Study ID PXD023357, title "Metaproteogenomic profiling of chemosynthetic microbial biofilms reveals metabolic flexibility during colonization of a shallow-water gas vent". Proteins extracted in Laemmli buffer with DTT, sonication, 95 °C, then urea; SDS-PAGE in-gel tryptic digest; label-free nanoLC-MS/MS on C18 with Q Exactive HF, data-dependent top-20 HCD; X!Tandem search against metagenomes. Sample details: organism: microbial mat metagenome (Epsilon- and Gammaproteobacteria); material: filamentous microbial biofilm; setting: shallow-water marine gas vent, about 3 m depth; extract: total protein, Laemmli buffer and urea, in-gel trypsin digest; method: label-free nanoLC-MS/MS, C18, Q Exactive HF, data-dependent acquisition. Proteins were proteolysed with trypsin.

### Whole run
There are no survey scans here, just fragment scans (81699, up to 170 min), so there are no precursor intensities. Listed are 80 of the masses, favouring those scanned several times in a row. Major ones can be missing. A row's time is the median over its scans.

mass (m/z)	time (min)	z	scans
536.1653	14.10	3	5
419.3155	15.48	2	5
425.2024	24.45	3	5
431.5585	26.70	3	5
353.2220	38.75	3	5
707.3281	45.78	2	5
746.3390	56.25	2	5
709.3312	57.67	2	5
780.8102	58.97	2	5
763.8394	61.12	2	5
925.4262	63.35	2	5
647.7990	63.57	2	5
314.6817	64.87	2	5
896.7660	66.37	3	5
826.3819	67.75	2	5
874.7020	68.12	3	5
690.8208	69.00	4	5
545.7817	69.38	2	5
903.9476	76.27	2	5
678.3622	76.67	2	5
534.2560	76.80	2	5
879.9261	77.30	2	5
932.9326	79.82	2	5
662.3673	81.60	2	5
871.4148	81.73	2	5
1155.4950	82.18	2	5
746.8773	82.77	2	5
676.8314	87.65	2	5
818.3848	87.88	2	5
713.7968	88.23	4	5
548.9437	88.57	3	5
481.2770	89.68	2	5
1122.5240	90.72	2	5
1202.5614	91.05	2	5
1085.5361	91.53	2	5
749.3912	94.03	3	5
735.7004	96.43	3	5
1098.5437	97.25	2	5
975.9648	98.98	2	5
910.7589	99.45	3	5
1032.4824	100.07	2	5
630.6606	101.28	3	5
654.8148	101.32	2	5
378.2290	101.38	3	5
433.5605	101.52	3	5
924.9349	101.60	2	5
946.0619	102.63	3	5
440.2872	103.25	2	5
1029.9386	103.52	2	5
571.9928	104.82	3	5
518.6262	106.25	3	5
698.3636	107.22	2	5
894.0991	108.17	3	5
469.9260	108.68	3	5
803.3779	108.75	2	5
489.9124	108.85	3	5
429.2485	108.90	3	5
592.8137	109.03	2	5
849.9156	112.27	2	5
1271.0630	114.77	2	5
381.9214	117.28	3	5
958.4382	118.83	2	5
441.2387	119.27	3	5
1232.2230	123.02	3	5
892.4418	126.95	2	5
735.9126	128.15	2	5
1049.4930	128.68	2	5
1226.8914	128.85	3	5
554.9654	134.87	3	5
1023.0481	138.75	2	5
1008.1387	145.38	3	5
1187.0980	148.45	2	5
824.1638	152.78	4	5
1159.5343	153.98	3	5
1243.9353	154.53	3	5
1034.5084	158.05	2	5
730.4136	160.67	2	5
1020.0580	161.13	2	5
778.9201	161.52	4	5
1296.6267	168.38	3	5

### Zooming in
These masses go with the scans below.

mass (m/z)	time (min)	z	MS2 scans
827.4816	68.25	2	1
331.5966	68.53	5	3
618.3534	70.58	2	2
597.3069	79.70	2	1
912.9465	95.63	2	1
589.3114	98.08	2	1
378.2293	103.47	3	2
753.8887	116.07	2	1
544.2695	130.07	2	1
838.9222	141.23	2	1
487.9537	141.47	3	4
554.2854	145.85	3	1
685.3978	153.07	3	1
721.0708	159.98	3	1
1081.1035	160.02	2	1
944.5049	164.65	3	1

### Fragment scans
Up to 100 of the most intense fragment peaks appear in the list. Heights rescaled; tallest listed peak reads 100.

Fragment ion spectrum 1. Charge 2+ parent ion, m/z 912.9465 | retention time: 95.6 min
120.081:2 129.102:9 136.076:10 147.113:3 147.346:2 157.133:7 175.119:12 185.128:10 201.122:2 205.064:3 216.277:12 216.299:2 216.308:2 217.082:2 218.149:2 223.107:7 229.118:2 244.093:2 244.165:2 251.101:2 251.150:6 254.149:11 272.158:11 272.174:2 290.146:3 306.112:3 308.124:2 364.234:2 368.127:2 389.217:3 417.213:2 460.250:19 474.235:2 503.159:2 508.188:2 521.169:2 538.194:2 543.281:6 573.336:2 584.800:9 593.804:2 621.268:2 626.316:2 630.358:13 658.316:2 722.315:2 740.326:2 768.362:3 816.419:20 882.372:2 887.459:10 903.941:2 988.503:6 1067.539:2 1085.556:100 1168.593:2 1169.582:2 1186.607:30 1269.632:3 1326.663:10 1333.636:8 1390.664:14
ID: ALSYGM[+15.9949]TPTAGEGIGIDR - 99%
Marked peaks:
m/z 136.076: imm(Y)
m/z 157.133: a2
m/z 175.119: y1
m/z 185.128: b2
m/z 201.122: int(LS)
m/z 205.064: int(GM[+15.9949])
m/z 223.107: int(SY-CO)
m/z 229.118: int(ID)
m/z 244.093: int(GEG)
m/z 244.165: a3
m/z 251.101: int(SY)
m/z 254.149: b3-H2O
m/z 272.158: b3
m/z 290.146: y2
m/z 306.112: int(GM[+15.9949]T)
m/z 308.124: int(SYG)
m/z 368.127: int(YGM[+15.9949])
m/z 417.213: b4-H2O
m/z 460.250: y4
m/z 474.235: b5-H2O
m/z 543.281: y11++
m/z 573.336: y5
m/z 584.800: y12-H2O++
m/z 593.804: y12++
m/z 621.268: b6-H2O
m/z 630.358: y6
m/z 658.316: y13-H2O++
m/z 722.315: b7-H2O
m/z 740.326: b7
m/z 768.362: y15-H2O++
m/z 816.419: y8
m/z 887.459: y9
m/z 903.941: precursor-H2O++
m/z 988.503: y10
m/z 1067.539: y11-H2O
m/z 1085.556: y11
m/z 1168.593: y12-H2O
m/z 1169.582: y12-NH3
m/z 1186.607: y12
m/z 1269.632: y13-CH4SO
m/z 1326.663: y14-CH4SO
m/z 1333.636: y13
m/z 1390.664: y14

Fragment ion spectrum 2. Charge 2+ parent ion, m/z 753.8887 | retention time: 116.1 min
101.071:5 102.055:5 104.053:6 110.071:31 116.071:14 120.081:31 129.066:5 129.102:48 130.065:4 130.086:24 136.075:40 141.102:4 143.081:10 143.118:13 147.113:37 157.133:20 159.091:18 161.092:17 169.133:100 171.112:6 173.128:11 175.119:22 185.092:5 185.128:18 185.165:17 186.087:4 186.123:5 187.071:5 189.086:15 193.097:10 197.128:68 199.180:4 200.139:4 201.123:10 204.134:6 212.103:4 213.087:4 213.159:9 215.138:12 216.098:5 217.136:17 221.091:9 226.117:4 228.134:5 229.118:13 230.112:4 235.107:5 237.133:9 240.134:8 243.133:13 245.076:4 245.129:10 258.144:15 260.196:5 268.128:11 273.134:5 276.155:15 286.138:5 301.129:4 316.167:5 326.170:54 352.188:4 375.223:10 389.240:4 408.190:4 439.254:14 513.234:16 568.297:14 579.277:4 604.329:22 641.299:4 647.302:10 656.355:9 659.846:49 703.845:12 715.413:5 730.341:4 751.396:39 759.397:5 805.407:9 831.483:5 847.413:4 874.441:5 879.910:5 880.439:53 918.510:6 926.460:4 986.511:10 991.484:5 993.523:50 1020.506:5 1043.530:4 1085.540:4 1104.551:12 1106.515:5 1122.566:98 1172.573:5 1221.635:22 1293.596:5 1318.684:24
ID: STPVELEFTQVEK - 99%
Marked peaks:
m/z 101.071: imm(Q)
m/z 102.055: imm(E)
m/z 120.081: imm(F)
m/z 129.102: y1-H2O
m/z 130.086: y1-NH3
m/z 147.113: y1
m/z 161.092: a2
m/z 189.086: b2
m/z 258.144: a3
m/z 268.128: b3-H2O
m/z 276.155: y2
m/z 286.138: b3
m/z 326.170: int(PVE)
m/z 375.223: y3
m/z 439.254: int(PVEL)
m/z 568.297: int(PVELE)
m/z 604.329: y5
m/z 659.846: y11++
m/z 751.396: y6
m/z 880.439: y7
m/z 993.523: y8
m/z 1104.551: y9-H2O
m/z 1122.566: y9
m/z 1221.635: y10
m/z 1318.684: y11

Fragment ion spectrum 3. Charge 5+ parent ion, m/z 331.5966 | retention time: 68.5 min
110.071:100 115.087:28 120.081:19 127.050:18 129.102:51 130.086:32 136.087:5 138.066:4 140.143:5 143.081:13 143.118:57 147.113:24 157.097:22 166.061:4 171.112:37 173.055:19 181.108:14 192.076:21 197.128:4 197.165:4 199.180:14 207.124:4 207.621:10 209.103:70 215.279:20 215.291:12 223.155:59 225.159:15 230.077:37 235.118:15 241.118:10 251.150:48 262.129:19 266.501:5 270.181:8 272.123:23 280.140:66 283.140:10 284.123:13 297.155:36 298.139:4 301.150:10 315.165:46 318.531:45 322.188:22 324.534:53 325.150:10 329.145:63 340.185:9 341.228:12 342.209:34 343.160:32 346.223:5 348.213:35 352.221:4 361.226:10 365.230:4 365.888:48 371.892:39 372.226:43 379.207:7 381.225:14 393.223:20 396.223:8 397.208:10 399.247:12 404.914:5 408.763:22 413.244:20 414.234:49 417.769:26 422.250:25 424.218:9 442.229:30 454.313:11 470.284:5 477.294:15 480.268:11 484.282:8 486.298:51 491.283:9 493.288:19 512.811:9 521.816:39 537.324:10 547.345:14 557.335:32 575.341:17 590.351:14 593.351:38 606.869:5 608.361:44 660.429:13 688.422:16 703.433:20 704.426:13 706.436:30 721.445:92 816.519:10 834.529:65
ID: VGDGLVAAHIIARPHK - 99%
Marked peaks:
m/z 110.071: imm(H)
m/z 129.102: a2
m/z 130.086: y1-NH3
m/z 147.113: y1
m/z 157.097: b2
m/z 230.077: int(GDG)
m/z 270.181: int(GLV)
m/z 272.123: b3
m/z 280.140: int(AAH)
m/z 301.150: a4
m/z 322.188: int(AHI)
m/z 324.534: y8+++
m/z 329.145: b4
m/z 341.228: int(IAR)
m/z 343.160: int(GDGL)
m/z 348.213: y9+++
m/z 361.226: y6++
m/z 371.892: y10+++
m/z 372.226: y10+++ 13C
m/z 379.207: int(VAAH)
m/z 381.225: y3
m/z 393.223: int(AAHI)
m/z 404.914: y11+++
m/z 414.234: a5
m/z 417.769: y7++
m/z 424.218: b5-H2O
m/z 442.229: b5
m/z 454.313: int(IIAR)
m/z 486.298: y8++
m/z 521.816: y9++
m/z 537.324: y4
m/z 557.335: y10++
m/z 606.869: y11++
m/z 608.361: y5
m/z 721.445: y6
m/z 834.529: y7

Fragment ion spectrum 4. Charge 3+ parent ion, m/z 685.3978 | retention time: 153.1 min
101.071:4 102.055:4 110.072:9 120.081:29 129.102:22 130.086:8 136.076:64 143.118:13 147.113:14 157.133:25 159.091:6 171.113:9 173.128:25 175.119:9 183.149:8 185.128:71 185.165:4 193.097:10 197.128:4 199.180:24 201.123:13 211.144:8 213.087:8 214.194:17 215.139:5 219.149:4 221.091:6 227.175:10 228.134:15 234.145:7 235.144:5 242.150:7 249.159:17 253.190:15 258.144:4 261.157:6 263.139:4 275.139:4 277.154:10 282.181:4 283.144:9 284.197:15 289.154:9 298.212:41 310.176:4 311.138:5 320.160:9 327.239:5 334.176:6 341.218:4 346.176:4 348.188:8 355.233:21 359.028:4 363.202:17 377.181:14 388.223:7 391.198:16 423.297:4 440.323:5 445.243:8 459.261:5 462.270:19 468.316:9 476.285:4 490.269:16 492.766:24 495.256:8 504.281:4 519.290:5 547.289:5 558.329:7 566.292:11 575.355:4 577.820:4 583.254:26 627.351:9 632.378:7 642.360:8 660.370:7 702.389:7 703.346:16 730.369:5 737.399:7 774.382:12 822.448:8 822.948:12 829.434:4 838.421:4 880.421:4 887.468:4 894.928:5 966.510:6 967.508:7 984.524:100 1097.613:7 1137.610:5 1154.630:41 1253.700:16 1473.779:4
ID: IAIIGLGYVGLPLAHAFSNK - 99%
Marked peaks:
m/z 110.072: imm(H)
m/z 120.081: imm(F)
m/z 129.102: y1-H2O
m/z 130.086: y1-NH3
m/z 136.076: imm(Y)
m/z 143.118: int(IG-CO)
m/z 147.113: y1
m/z 157.133: a2
m/z 171.113: int(IG)
m/z 183.149: int(LP-CO)
m/z 185.128: b2
m/z 193.097: int(GY-CO)
m/z 199.180: int(II-CO)
m/z 211.144: int(LP)
m/z 221.091: int(GY)
m/z 227.175: int(II)
m/z 228.134: int(GLG)
m/z 235.144: int(YV-CO)
m/z 261.157: y2
m/z 263.139: int(YV)
m/z 275.139: y5-NH3++
m/z 282.181: int(PLA)
m/z 284.197: int(IIG)
m/z 298.212: b3
m/z 320.160: int(GYV)
m/z 334.176: int(LGY)
m/z 341.218: int(IGLG)
m/z 348.188: y3
m/z 355.233: int(AIIG)
m/z 377.181: int(GYVG)
m/z 391.198: int(GLGY)
m/z 440.323: a5
m/z 468.316: b5
m/z 492.766: y9++
m/z 495.256: y4
m/z 566.292: y5
m/z 577.820: y11++
m/z 627.351: y12++
m/z 703.346: y6
m/z 737.399: y14++
m/z 774.382: y7
m/z 822.448: y16++
m/z 822.948: y16++ 13C
m/z 887.468: y8
m/z 966.510: y9-H2O
m/z 967.508: y9-NH3
m/z 984.524: y9
m/z 1097.613: y10
m/z 1137.610: y11-NH3
m/z 1154.630: y11
m/z 1253.700: y12
m/z 1473.779: y14

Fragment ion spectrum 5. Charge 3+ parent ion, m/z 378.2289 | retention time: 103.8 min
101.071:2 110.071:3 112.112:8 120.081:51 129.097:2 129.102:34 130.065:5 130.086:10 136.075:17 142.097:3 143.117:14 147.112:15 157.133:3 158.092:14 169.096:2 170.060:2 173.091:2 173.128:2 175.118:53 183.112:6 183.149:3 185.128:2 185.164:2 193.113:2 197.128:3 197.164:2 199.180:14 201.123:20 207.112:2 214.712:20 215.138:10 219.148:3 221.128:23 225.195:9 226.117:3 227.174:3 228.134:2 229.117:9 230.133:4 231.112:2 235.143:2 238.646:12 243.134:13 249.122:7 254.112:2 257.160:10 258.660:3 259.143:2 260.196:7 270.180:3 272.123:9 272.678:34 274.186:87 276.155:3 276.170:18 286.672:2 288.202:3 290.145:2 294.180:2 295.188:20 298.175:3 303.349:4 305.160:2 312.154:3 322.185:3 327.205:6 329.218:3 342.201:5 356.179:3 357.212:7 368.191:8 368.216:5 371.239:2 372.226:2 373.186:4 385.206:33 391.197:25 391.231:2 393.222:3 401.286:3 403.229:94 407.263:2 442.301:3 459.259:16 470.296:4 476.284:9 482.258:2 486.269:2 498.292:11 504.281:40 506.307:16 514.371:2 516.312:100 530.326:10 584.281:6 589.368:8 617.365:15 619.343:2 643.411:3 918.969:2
ID: not identified

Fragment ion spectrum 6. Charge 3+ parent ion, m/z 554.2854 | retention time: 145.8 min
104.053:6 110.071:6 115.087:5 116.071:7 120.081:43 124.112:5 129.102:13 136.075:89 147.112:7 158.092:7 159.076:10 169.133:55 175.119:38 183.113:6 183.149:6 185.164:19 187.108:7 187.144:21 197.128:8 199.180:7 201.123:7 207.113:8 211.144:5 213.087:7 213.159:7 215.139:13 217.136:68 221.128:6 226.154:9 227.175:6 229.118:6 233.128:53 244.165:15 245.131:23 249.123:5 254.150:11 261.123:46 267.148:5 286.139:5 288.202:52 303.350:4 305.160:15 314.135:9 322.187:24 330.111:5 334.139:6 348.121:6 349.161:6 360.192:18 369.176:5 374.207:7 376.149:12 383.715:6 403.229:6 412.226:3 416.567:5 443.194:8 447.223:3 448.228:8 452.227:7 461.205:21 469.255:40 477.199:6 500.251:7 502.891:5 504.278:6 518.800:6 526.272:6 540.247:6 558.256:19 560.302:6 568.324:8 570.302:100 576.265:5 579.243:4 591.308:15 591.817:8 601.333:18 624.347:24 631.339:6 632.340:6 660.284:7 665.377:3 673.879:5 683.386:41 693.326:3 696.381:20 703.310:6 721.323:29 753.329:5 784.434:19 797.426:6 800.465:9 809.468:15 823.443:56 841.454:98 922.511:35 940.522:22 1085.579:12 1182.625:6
ID: no peptide assigned

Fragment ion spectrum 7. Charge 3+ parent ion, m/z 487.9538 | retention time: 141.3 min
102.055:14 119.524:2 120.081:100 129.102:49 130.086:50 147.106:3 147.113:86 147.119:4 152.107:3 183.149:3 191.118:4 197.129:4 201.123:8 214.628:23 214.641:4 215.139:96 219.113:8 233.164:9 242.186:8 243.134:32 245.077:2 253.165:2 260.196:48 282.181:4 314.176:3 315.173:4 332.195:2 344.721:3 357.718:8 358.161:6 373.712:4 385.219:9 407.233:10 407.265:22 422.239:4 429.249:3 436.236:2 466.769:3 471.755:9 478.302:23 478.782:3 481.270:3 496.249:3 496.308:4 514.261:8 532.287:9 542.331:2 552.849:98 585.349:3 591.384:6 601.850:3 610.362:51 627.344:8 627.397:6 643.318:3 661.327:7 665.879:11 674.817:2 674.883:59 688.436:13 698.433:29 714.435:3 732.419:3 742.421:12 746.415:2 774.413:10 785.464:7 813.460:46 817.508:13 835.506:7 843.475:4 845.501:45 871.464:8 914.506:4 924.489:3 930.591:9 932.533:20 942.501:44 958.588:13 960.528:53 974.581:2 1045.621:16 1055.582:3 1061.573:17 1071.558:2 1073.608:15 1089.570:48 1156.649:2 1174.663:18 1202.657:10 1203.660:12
ID: LEDLRFPIAFIK - 99%
Marked peaks:
m/z 102.055: imm(E)
m/z 120.081: imm(F)
m/z 129.102: y1-H2O
m/z 130.086: y1-NH3
m/z 147.113: y1
m/z 191.118: int(AF-CO)
m/z 215.139: a2
m/z 219.113: int(AF)
m/z 242.186: y2-H2O
m/z 243.134: b2
m/z 245.077: int(ED)
m/z 260.196: y2
m/z 282.181: int(PIA)
m/z 314.176: b5++
m/z 332.195: int(IAF)
m/z 344.721: y6++
m/z 358.161: b3
m/z 385.219: int(DLR)
m/z 407.265: y3
m/z 429.249: int(FPIA)
m/z 436.236: b7++
m/z 478.302: y4
m/z 496.308: y8++
m/z 514.261: int(EDLR)
m/z 532.287: int(DLRF)
m/z 542.331: int(PIAFI)
m/z 552.849: y9++
m/z 591.384: y5
m/z 601.850: y10-NH3++
m/z 610.362: y10++
m/z 627.344: b5
m/z 665.879: y11-H2O++
m/z 674.883: y11++
m/z 688.436: y6
m/z 746.415: a6
m/z 774.413: b6
m/z 835.506: y7
m/z 843.475: a7
m/z 871.464: b7
m/z 974.581: y8-NH3
m/z 1055.582: b9
m/z 1174.663: a10
m/z 1202.657: b10
m/z 1203.660: b10 13C

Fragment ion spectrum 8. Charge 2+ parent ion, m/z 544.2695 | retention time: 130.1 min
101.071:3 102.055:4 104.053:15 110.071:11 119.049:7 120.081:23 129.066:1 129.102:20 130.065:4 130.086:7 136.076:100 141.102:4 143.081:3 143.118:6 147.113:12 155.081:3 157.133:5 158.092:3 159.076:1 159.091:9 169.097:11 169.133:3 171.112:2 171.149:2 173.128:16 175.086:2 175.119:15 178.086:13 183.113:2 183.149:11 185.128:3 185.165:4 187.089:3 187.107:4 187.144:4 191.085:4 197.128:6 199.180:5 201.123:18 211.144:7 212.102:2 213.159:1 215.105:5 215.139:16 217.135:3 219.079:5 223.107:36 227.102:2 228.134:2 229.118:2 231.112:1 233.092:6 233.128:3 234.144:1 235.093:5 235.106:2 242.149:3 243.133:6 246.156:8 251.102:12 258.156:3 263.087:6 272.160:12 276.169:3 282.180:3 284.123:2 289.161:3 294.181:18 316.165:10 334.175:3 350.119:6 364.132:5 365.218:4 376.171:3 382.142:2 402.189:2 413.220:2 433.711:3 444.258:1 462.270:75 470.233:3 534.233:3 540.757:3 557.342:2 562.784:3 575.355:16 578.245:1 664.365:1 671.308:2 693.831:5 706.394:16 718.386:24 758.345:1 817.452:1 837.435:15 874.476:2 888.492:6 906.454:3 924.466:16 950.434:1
ID: YSMMLPAFK - 99%
Marked peaks:
m/z 104.053: imm(M)
m/z 120.081: imm(F)
m/z 129.102: y1-H2O
m/z 130.086: y1-NH3
m/z 136.076: imm(Y)
m/z 141.102: int(PA-CO)
m/z 147.113: y1
m/z 169.097: int(PA)
m/z 183.149: int(LP-CO)
m/z 191.085: int(SM-CO)
m/z 211.144: int(LP)
m/z 219.079: int(SM)
m/z 223.107: a2
m/z 233.092: b2-H2O
m/z 235.093: int(MM-CO)
m/z 251.102: b2
m/z 263.087: int(MM)
m/z 276.169: y2-H2O
m/z 282.180: int(LPA)
m/z 294.181: y2
m/z 316.165: int(PAF)
m/z 350.119: int(SMM)
m/z 364.132: b3-H2O
m/z 365.218: y3
m/z 376.171: int(MML)
m/z 382.142: b3
m/z 413.220: int(MLPA)
m/z 444.258: y4-H2O
m/z 462.270: y4
m/z 575.355: y5
m/z 706.394: y6
m/z 837.435: y7
m/z 906.454: y8-H2O
m/z 924.466: y8

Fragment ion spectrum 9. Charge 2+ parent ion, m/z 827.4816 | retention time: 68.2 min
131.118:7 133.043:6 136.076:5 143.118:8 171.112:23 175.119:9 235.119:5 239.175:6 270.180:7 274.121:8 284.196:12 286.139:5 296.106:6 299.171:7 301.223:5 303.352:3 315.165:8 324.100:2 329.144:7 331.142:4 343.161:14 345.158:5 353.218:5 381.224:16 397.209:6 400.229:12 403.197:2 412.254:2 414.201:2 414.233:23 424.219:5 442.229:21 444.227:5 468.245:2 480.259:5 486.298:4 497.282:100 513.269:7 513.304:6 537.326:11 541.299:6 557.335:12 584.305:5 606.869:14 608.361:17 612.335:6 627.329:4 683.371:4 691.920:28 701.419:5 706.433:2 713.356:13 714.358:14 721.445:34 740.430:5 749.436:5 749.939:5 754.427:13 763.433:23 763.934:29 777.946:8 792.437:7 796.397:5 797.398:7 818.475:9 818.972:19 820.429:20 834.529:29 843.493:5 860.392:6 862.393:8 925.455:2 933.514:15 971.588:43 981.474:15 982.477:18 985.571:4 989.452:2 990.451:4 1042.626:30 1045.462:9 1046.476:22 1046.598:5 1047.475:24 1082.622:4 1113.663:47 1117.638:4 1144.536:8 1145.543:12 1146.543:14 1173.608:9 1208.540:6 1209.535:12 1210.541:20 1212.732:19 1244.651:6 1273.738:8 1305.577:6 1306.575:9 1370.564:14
The same neutral mass as scan 3, at another charge and at about the same time. The peaks in common include that scan's y3, y4, y5, y6, y7, y8++, y10++ and y11++.
ID: VGDGLVAAHIIARPHK - 99%
Marked peaks:
m/z 235.119: int(PH)
m/z 270.180: int(GLV)
m/z 286.139: int(DGL)
m/z 329.144: b4
m/z 343.161: int(GDGL)
m/z 381.224: y3
m/z 414.233: a5
m/z 424.219: b5-H2O
m/z 442.229: b5
m/z 486.298: y8++
m/z 513.304: y9-NH3++
m/z 537.326: y4
m/z 541.299: b6
m/z 557.335: y10++
m/z 606.869: y11++
m/z 608.361: y5
m/z 612.335: b7
m/z 683.371: b8
m/z 691.920: y13++
m/z 721.445: y6
m/z 740.430: y14-H2O++
m/z 749.436: y14++
m/z 749.939: y14++ 13C
m/z 754.427: b15++
m/z 777.946: y15++
m/z 792.437: a9
m/z 818.475: precursor-H2O++
m/z 818.972: precursor-NH3++
m/z 820.429: b9
m/z 834.529: y7
m/z 933.514: b10
m/z 971.588: y8
m/z 1042.626: y9
m/z 1046.598: b11
m/z 1113.663: y10
m/z 1117.638: b12
m/z 1212.732: y11
m/z 1273.738: b13
Likely interfering peptide: VALC[+57.0215]YGQM[+15.9949]SEPPGAR, 2+, precursor 826.38. Ions: b2 171.112, y1 175.119, b3 284.196, y4 400.229, b4 444.227, y5 497.282, y7 713.356, y8 860.392, y11 1208.540

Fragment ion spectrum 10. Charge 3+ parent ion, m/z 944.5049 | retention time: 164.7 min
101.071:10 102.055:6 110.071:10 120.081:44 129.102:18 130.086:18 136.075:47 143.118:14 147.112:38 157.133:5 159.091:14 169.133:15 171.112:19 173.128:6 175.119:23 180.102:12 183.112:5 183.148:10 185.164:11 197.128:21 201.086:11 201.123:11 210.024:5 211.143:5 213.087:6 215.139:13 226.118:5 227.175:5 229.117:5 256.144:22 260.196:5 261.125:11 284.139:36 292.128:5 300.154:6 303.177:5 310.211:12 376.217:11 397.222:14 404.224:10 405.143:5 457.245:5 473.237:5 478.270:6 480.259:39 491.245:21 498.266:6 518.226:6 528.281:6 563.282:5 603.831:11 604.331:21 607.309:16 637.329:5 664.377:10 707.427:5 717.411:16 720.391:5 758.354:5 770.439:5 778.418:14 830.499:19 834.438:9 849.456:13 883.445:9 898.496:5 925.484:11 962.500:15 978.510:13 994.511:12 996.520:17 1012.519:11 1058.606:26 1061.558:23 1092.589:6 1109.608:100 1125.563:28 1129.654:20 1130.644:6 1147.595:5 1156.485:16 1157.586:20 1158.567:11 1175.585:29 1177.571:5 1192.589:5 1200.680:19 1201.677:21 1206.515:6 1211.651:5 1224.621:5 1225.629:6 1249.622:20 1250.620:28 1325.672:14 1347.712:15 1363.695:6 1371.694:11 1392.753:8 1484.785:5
ID: GITANHALFSYPVLM[+15.9949]AADILLLDTQK - 99%
Marked peaks:
m/z 101.071: imm(Q)
m/z 110.071: imm(H)
m/z 120.081: imm(F)
m/z 129.102: y1-H2O
m/z 130.086: y1-NH3
m/z 136.075: imm(Y)
m/z 143.118: a2
m/z 147.112: y1
m/z 171.112: b2
m/z 180.102: y3-NH3++
m/z 300.154: int(ADI)
m/z 310.211: int(PVL)
m/z 376.217: y3
m/z 405.143: int(M[+15.9949]AAD)
m/z 457.245: int(PVLM[+15.9949])
m/z 473.237: y4-H2O
m/z 491.245: y4
m/z 528.281: int(PVLM[+15.9949]A)
m/z 604.331: y5
m/z 717.411: y6
m/z 778.418: b8
m/z 830.499: y7
m/z 925.484: b9
m/z 994.511: b10-H2O
m/z 1012.519: b10
m/z 1058.606: y9
m/z 1129.654: y10
m/z 1175.585: b11
m/z 1200.680: y11
m/z 1201.677: y11 13C
m/z 1347.712: y12
m/z 1371.694: b13
m/z 1484.785: b14

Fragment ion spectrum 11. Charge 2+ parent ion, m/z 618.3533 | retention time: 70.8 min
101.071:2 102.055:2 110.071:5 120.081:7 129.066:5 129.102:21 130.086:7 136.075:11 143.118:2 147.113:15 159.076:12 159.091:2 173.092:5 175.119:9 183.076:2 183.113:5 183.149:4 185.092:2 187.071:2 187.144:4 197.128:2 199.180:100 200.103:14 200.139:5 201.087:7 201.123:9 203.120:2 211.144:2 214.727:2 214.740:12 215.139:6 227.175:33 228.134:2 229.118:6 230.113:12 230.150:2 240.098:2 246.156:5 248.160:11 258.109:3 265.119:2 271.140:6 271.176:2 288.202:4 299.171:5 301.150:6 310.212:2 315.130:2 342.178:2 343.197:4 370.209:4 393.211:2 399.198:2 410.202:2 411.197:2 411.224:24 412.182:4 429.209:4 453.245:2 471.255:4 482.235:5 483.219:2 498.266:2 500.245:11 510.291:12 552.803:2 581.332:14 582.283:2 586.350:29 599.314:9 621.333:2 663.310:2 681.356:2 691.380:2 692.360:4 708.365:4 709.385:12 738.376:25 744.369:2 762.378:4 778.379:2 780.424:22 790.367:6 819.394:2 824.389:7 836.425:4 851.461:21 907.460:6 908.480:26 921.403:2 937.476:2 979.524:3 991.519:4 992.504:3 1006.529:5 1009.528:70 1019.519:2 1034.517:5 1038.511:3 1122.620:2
ID: LITGAAQAVYTK - 99%
Marked peaks:
m/z 101.071: imm(Q)
m/z 129.066: int(GA)
m/z 129.102: y1-H2O
m/z 130.086: y1-NH3
m/z 136.075: imm(Y)
m/z 147.113: y1
m/z 159.076: int(TG)
m/z 187.144: int(IT-CO)
m/z 197.128: int(IT-H2O)
m/z 199.180: a2
m/z 200.103: int(AQ)
m/z 215.139: int(IT)
m/z 227.175: b2
m/z 230.113: int(TGA)
m/z 230.150: y2-H2O
m/z 248.160: y2
m/z 265.119: int(YT)
m/z 271.140: int(AAQ)
m/z 299.171: int(QAV)
m/z 301.150: int(TGAA)
m/z 310.212: b3-H2O
m/z 342.178: int(AAQA)
m/z 343.197: int(ITGA)
m/z 370.209: int(AQAV)
m/z 393.211: y3-H2O
m/z 411.224: y3
m/z 510.291: y4
m/z 552.803: y11-H2O++
m/z 581.332: y5
m/z 691.380: y6-H2O
m/z 692.360: y6-NH3
m/z 709.385: y6
m/z 780.424: y7
m/z 851.461: y8
m/z 908.480: y9
m/z 991.519: y10-H2O
m/z 992.504: y10-NH3
m/z 1009.528: y10
m/z 1122.620: y11

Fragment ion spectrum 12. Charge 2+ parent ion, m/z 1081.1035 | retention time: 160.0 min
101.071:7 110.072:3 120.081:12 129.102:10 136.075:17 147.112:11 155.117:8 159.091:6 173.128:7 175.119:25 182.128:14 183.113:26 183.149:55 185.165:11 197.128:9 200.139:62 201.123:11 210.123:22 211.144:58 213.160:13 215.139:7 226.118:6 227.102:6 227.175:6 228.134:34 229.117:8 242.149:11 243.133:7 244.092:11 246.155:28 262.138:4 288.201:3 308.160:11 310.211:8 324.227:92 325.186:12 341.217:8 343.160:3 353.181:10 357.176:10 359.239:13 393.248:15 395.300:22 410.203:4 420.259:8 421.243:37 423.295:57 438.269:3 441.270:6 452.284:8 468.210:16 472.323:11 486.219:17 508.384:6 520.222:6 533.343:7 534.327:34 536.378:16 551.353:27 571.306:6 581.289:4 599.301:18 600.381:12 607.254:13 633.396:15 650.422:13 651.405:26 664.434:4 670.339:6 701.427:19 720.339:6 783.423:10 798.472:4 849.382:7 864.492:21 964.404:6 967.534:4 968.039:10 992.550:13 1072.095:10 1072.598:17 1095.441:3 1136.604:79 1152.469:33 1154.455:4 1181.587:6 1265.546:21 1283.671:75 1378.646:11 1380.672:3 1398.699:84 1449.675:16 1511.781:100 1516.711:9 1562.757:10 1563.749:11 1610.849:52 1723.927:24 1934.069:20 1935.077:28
ID: QVPILVLDFGSQYTQLIAR - 99%
Marked peaks:
m/z 101.071: a1
m/z 120.081: imm(F)
m/z 136.075: imm(Y)
m/z 175.119: y1
m/z 183.149: int(PI-CO)
m/z 185.165: int(LV-CO)
m/z 197.128: int(VP)
m/z 200.139: a2
m/z 201.123: int(LD-CO)
m/z 210.123: b2-H2O
m/z 211.144: int(PI)
m/z 213.160: int(LV)
m/z 227.175: int(IL)
m/z 228.134: b2
m/z 229.117: int(LD)
m/z 242.149: int(QL)
m/z 246.155: y2
m/z 308.160: b3-NH3
m/z 310.211: int(VPI)
m/z 324.227: int(PIL)
m/z 325.186: b3
m/z 359.239: y3
m/z 420.259: b4-H2O
m/z 421.243: b4-NH3
m/z 423.295: int(VPIL)
m/z 438.269: b4
m/z 441.270: int(LVLD)
m/z 472.323: y4
m/z 533.343: b5-H2O
m/z 534.327: b5-NH3
m/z 536.378: int(PILVL)
m/z 551.353: b5
m/z 600.381: y5
m/z 633.396: b6-NH3
m/z 650.422: b6
m/z 651.405: int(PILVLD)
m/z 701.427: y6
m/z 864.492: y7
m/z 967.534: y17++
m/z 992.550: y8
m/z 1072.095: precursor-H2O++
m/z 1072.598: precursor-NH3++
m/z 1136.604: y10
m/z 1283.671: y11
m/z 1398.699: y12
m/z 1511.781: y13
m/z 1610.849: y14
m/z 1723.927: y15
m/z 1934.069: y17
m/z 1935.077: y17 13C
Likely interfering peptide: ELQDIIAILGMDELSEEDK, 2+, precursor 1081.03. Ions: y1 147.112, b2 243.133, y2 262.138, b4 486.219, y4 520.222, b5 599.301, y5 607.254, y6 720.339, b7 783.423, y7 849.382, y8 964.404, y9 1095.441, y10 1152.469, y11 1265.546, y12 1378.646, y13 1449.675, y14 1562.757

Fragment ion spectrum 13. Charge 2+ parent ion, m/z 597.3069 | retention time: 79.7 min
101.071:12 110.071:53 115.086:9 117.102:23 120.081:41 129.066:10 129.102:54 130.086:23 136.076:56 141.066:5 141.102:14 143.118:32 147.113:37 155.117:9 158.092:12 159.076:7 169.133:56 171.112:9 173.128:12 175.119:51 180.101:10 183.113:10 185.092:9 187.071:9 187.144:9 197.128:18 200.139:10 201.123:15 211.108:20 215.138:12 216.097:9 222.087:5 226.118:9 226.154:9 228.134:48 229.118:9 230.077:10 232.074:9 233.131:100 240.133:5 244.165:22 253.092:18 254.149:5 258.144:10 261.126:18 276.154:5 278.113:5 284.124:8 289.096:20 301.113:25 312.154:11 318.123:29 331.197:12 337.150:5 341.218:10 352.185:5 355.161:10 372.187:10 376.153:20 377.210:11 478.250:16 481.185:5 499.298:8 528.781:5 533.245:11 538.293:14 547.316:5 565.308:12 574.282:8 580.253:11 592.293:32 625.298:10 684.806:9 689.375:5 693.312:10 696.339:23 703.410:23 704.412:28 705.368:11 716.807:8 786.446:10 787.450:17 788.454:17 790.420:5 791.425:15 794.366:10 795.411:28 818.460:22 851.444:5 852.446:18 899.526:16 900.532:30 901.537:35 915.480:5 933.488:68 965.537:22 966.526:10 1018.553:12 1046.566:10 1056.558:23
ID: M[+15.9949]IDLINTTEK - 99%
Marked peaks:
m/z 129.102: y1-H2O
m/z 130.086: y1-NH3
m/z 147.113: y1
m/z 197.128: b2-CH4SO
m/z 233.131: a2
m/z 258.144: y2-H2O
m/z 261.126: b2
m/z 276.154: y2
m/z 312.154: b3-CH4SO
m/z 341.218: int(LIN)
m/z 376.153: b3
m/z 478.250: y4
m/z 565.308: precursor-CH4SO++
m/z 574.282: y5-H2O
m/z 592.293: y5
m/z 818.460: y7
m/z 915.480: y8-H2O
m/z 933.488: y8
m/z 1046.566: y9

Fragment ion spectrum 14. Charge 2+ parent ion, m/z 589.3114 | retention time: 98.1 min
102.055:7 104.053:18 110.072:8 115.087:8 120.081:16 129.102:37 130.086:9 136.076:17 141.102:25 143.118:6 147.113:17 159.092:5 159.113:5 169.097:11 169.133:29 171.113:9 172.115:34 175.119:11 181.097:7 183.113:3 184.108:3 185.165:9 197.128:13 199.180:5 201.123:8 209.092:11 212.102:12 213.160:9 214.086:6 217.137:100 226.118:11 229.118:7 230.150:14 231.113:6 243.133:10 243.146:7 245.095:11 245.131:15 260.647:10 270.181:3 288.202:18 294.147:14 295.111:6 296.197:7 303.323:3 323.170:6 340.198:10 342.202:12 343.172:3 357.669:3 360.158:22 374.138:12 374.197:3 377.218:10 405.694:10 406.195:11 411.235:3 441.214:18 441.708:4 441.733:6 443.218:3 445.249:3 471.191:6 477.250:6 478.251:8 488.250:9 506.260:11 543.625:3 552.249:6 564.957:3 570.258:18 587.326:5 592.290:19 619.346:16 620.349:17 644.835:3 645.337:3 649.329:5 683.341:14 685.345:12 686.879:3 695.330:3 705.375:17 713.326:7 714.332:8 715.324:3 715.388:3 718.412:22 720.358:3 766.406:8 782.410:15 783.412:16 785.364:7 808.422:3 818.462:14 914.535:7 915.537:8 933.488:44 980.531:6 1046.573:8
Compared with scan 13, this peptide measures about 15.99 Da lighter. The peaks in common include that scan's y1, y4, y5, y7, y8 and y9. Shifted by that mass: that scan's b2 to 245.131, b3 to 360.158.
ID: MIDLINTTEK - 99%
Marked peaks:
m/z 102.055: imm(E)
m/z 104.053: imm(M)
m/z 129.102: y1-H2O
m/z 130.086: y1-NH3
m/z 147.113: y1
m/z 217.137: a2
m/z 245.131: b2
m/z 342.202: int(IDL)
m/z 360.158: b3
m/z 478.251: y4
m/z 592.290: y5
m/z 683.341: b6-NH3
m/z 705.375: y6
m/z 783.412: b7-H2O
m/z 818.462: y7
m/z 933.488: y8
m/z 1046.573: y9

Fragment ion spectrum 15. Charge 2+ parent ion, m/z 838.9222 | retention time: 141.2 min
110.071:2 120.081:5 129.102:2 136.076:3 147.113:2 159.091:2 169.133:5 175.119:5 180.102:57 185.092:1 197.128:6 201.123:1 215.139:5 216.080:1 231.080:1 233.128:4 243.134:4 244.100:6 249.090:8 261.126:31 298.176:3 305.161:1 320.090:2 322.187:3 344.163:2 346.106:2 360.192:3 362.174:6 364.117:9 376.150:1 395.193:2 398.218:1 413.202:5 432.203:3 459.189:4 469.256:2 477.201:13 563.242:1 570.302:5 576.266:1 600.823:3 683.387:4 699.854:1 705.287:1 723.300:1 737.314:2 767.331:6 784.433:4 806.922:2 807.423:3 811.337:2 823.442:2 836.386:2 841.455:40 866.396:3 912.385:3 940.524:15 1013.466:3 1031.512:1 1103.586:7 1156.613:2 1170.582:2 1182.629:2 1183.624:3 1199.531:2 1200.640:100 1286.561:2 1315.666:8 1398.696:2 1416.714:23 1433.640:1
ID: unknown

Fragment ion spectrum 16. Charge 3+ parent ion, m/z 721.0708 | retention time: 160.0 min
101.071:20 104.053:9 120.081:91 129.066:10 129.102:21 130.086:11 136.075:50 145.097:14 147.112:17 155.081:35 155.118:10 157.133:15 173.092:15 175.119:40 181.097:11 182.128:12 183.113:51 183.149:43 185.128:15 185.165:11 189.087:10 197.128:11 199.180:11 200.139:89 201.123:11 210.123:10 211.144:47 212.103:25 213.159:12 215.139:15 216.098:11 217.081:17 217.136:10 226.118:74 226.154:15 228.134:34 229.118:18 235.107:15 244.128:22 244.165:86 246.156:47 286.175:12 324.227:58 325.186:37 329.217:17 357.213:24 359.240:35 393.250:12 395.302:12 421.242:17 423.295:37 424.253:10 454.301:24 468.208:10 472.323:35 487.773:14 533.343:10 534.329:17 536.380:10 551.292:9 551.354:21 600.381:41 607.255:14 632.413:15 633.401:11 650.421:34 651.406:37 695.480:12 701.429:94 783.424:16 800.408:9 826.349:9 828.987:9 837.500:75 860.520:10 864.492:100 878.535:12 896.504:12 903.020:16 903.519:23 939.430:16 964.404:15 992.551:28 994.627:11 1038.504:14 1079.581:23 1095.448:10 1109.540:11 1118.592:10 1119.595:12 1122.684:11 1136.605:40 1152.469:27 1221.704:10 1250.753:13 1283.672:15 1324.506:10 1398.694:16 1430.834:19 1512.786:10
Same neutral mass as scan 12, in a different charge state and at about the same time. The peaks in common include scan 12's y4, y5, y6, y7, y8, y10, y11 and y12.
ID: QVPILVLDFGSQYTQLIAR - 99%
Marked peaks:
m/z 101.071: a1
m/z 120.081: imm(F)
m/z 136.075: imm(Y)
m/z 157.133: int(IA-CO)
m/z 175.119: y1
m/z 183.149: int(PI-CO)
m/z 185.128: int(IA)
m/z 185.165: int(LV-CO)
m/z 197.128: int(VP)
m/z 200.139: a2
m/z 201.123: int(LD-CO)
m/z 210.123: b2-H2O
m/z 211.144: int(PI)
m/z 213.159: int(LV)
m/z 216.098: int(SQ)
m/z 228.134: b2
m/z 229.118: int(LD)
m/z 246.156: y2
m/z 324.227: int(PIL)
m/z 325.186: b3
m/z 359.240: y3
m/z 421.242: b4-NH3
m/z 423.295: int(VPIL)
m/z 472.323: y4
m/z 487.773: y8-H2O++
m/z 533.343: b5-H2O
m/z 534.329: b5-NH3
m/z 536.380: int(PILVL)
m/z 551.354: b5
m/z 600.381: y5
m/z 632.413: b6-H2O
m/z 633.401: b6-NH3
m/z 650.421: b6
m/z 651.406: int(PILVLD)
m/z 701.429: y6
m/z 860.520: b8-H2O
m/z 864.492: y7
m/z 878.535: b8
m/z 992.551: y8
m/z 1079.581: y9
m/z 1118.592: y10-H2O
m/z 1119.595: y10-H2O 13C
m/z 1136.605: y10
m/z 1283.672: y11
m/z 1398.694: y12

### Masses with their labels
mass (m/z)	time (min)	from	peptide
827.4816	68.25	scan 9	VGDGLVAAHIIARPHK
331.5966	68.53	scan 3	VGDGLVAAHIIARPHK
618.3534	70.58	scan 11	LITGAAQAVYTK
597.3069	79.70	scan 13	M[+15.9949]IDLINTTEK
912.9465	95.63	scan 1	ALSYGM[+15.9949]TPTAGEGIGIDR
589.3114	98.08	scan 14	MIDLINTTEK
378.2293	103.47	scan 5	not assigned
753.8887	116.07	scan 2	STPVELEFTQVEK
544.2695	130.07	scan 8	YSMMLPAFK
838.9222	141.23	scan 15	not assigned
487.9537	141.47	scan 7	LEDLRFPIAFIK
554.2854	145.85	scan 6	not assigned
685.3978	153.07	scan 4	IAIIGLGYVGLPLAHAFSNK
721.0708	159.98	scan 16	QVPILVLDFGSQYTQLIAR
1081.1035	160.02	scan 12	QVPILVLDFGSQYTQLIAR
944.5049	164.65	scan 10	GITANHALFSYPVLM[+15.9949]AADILLLDTQK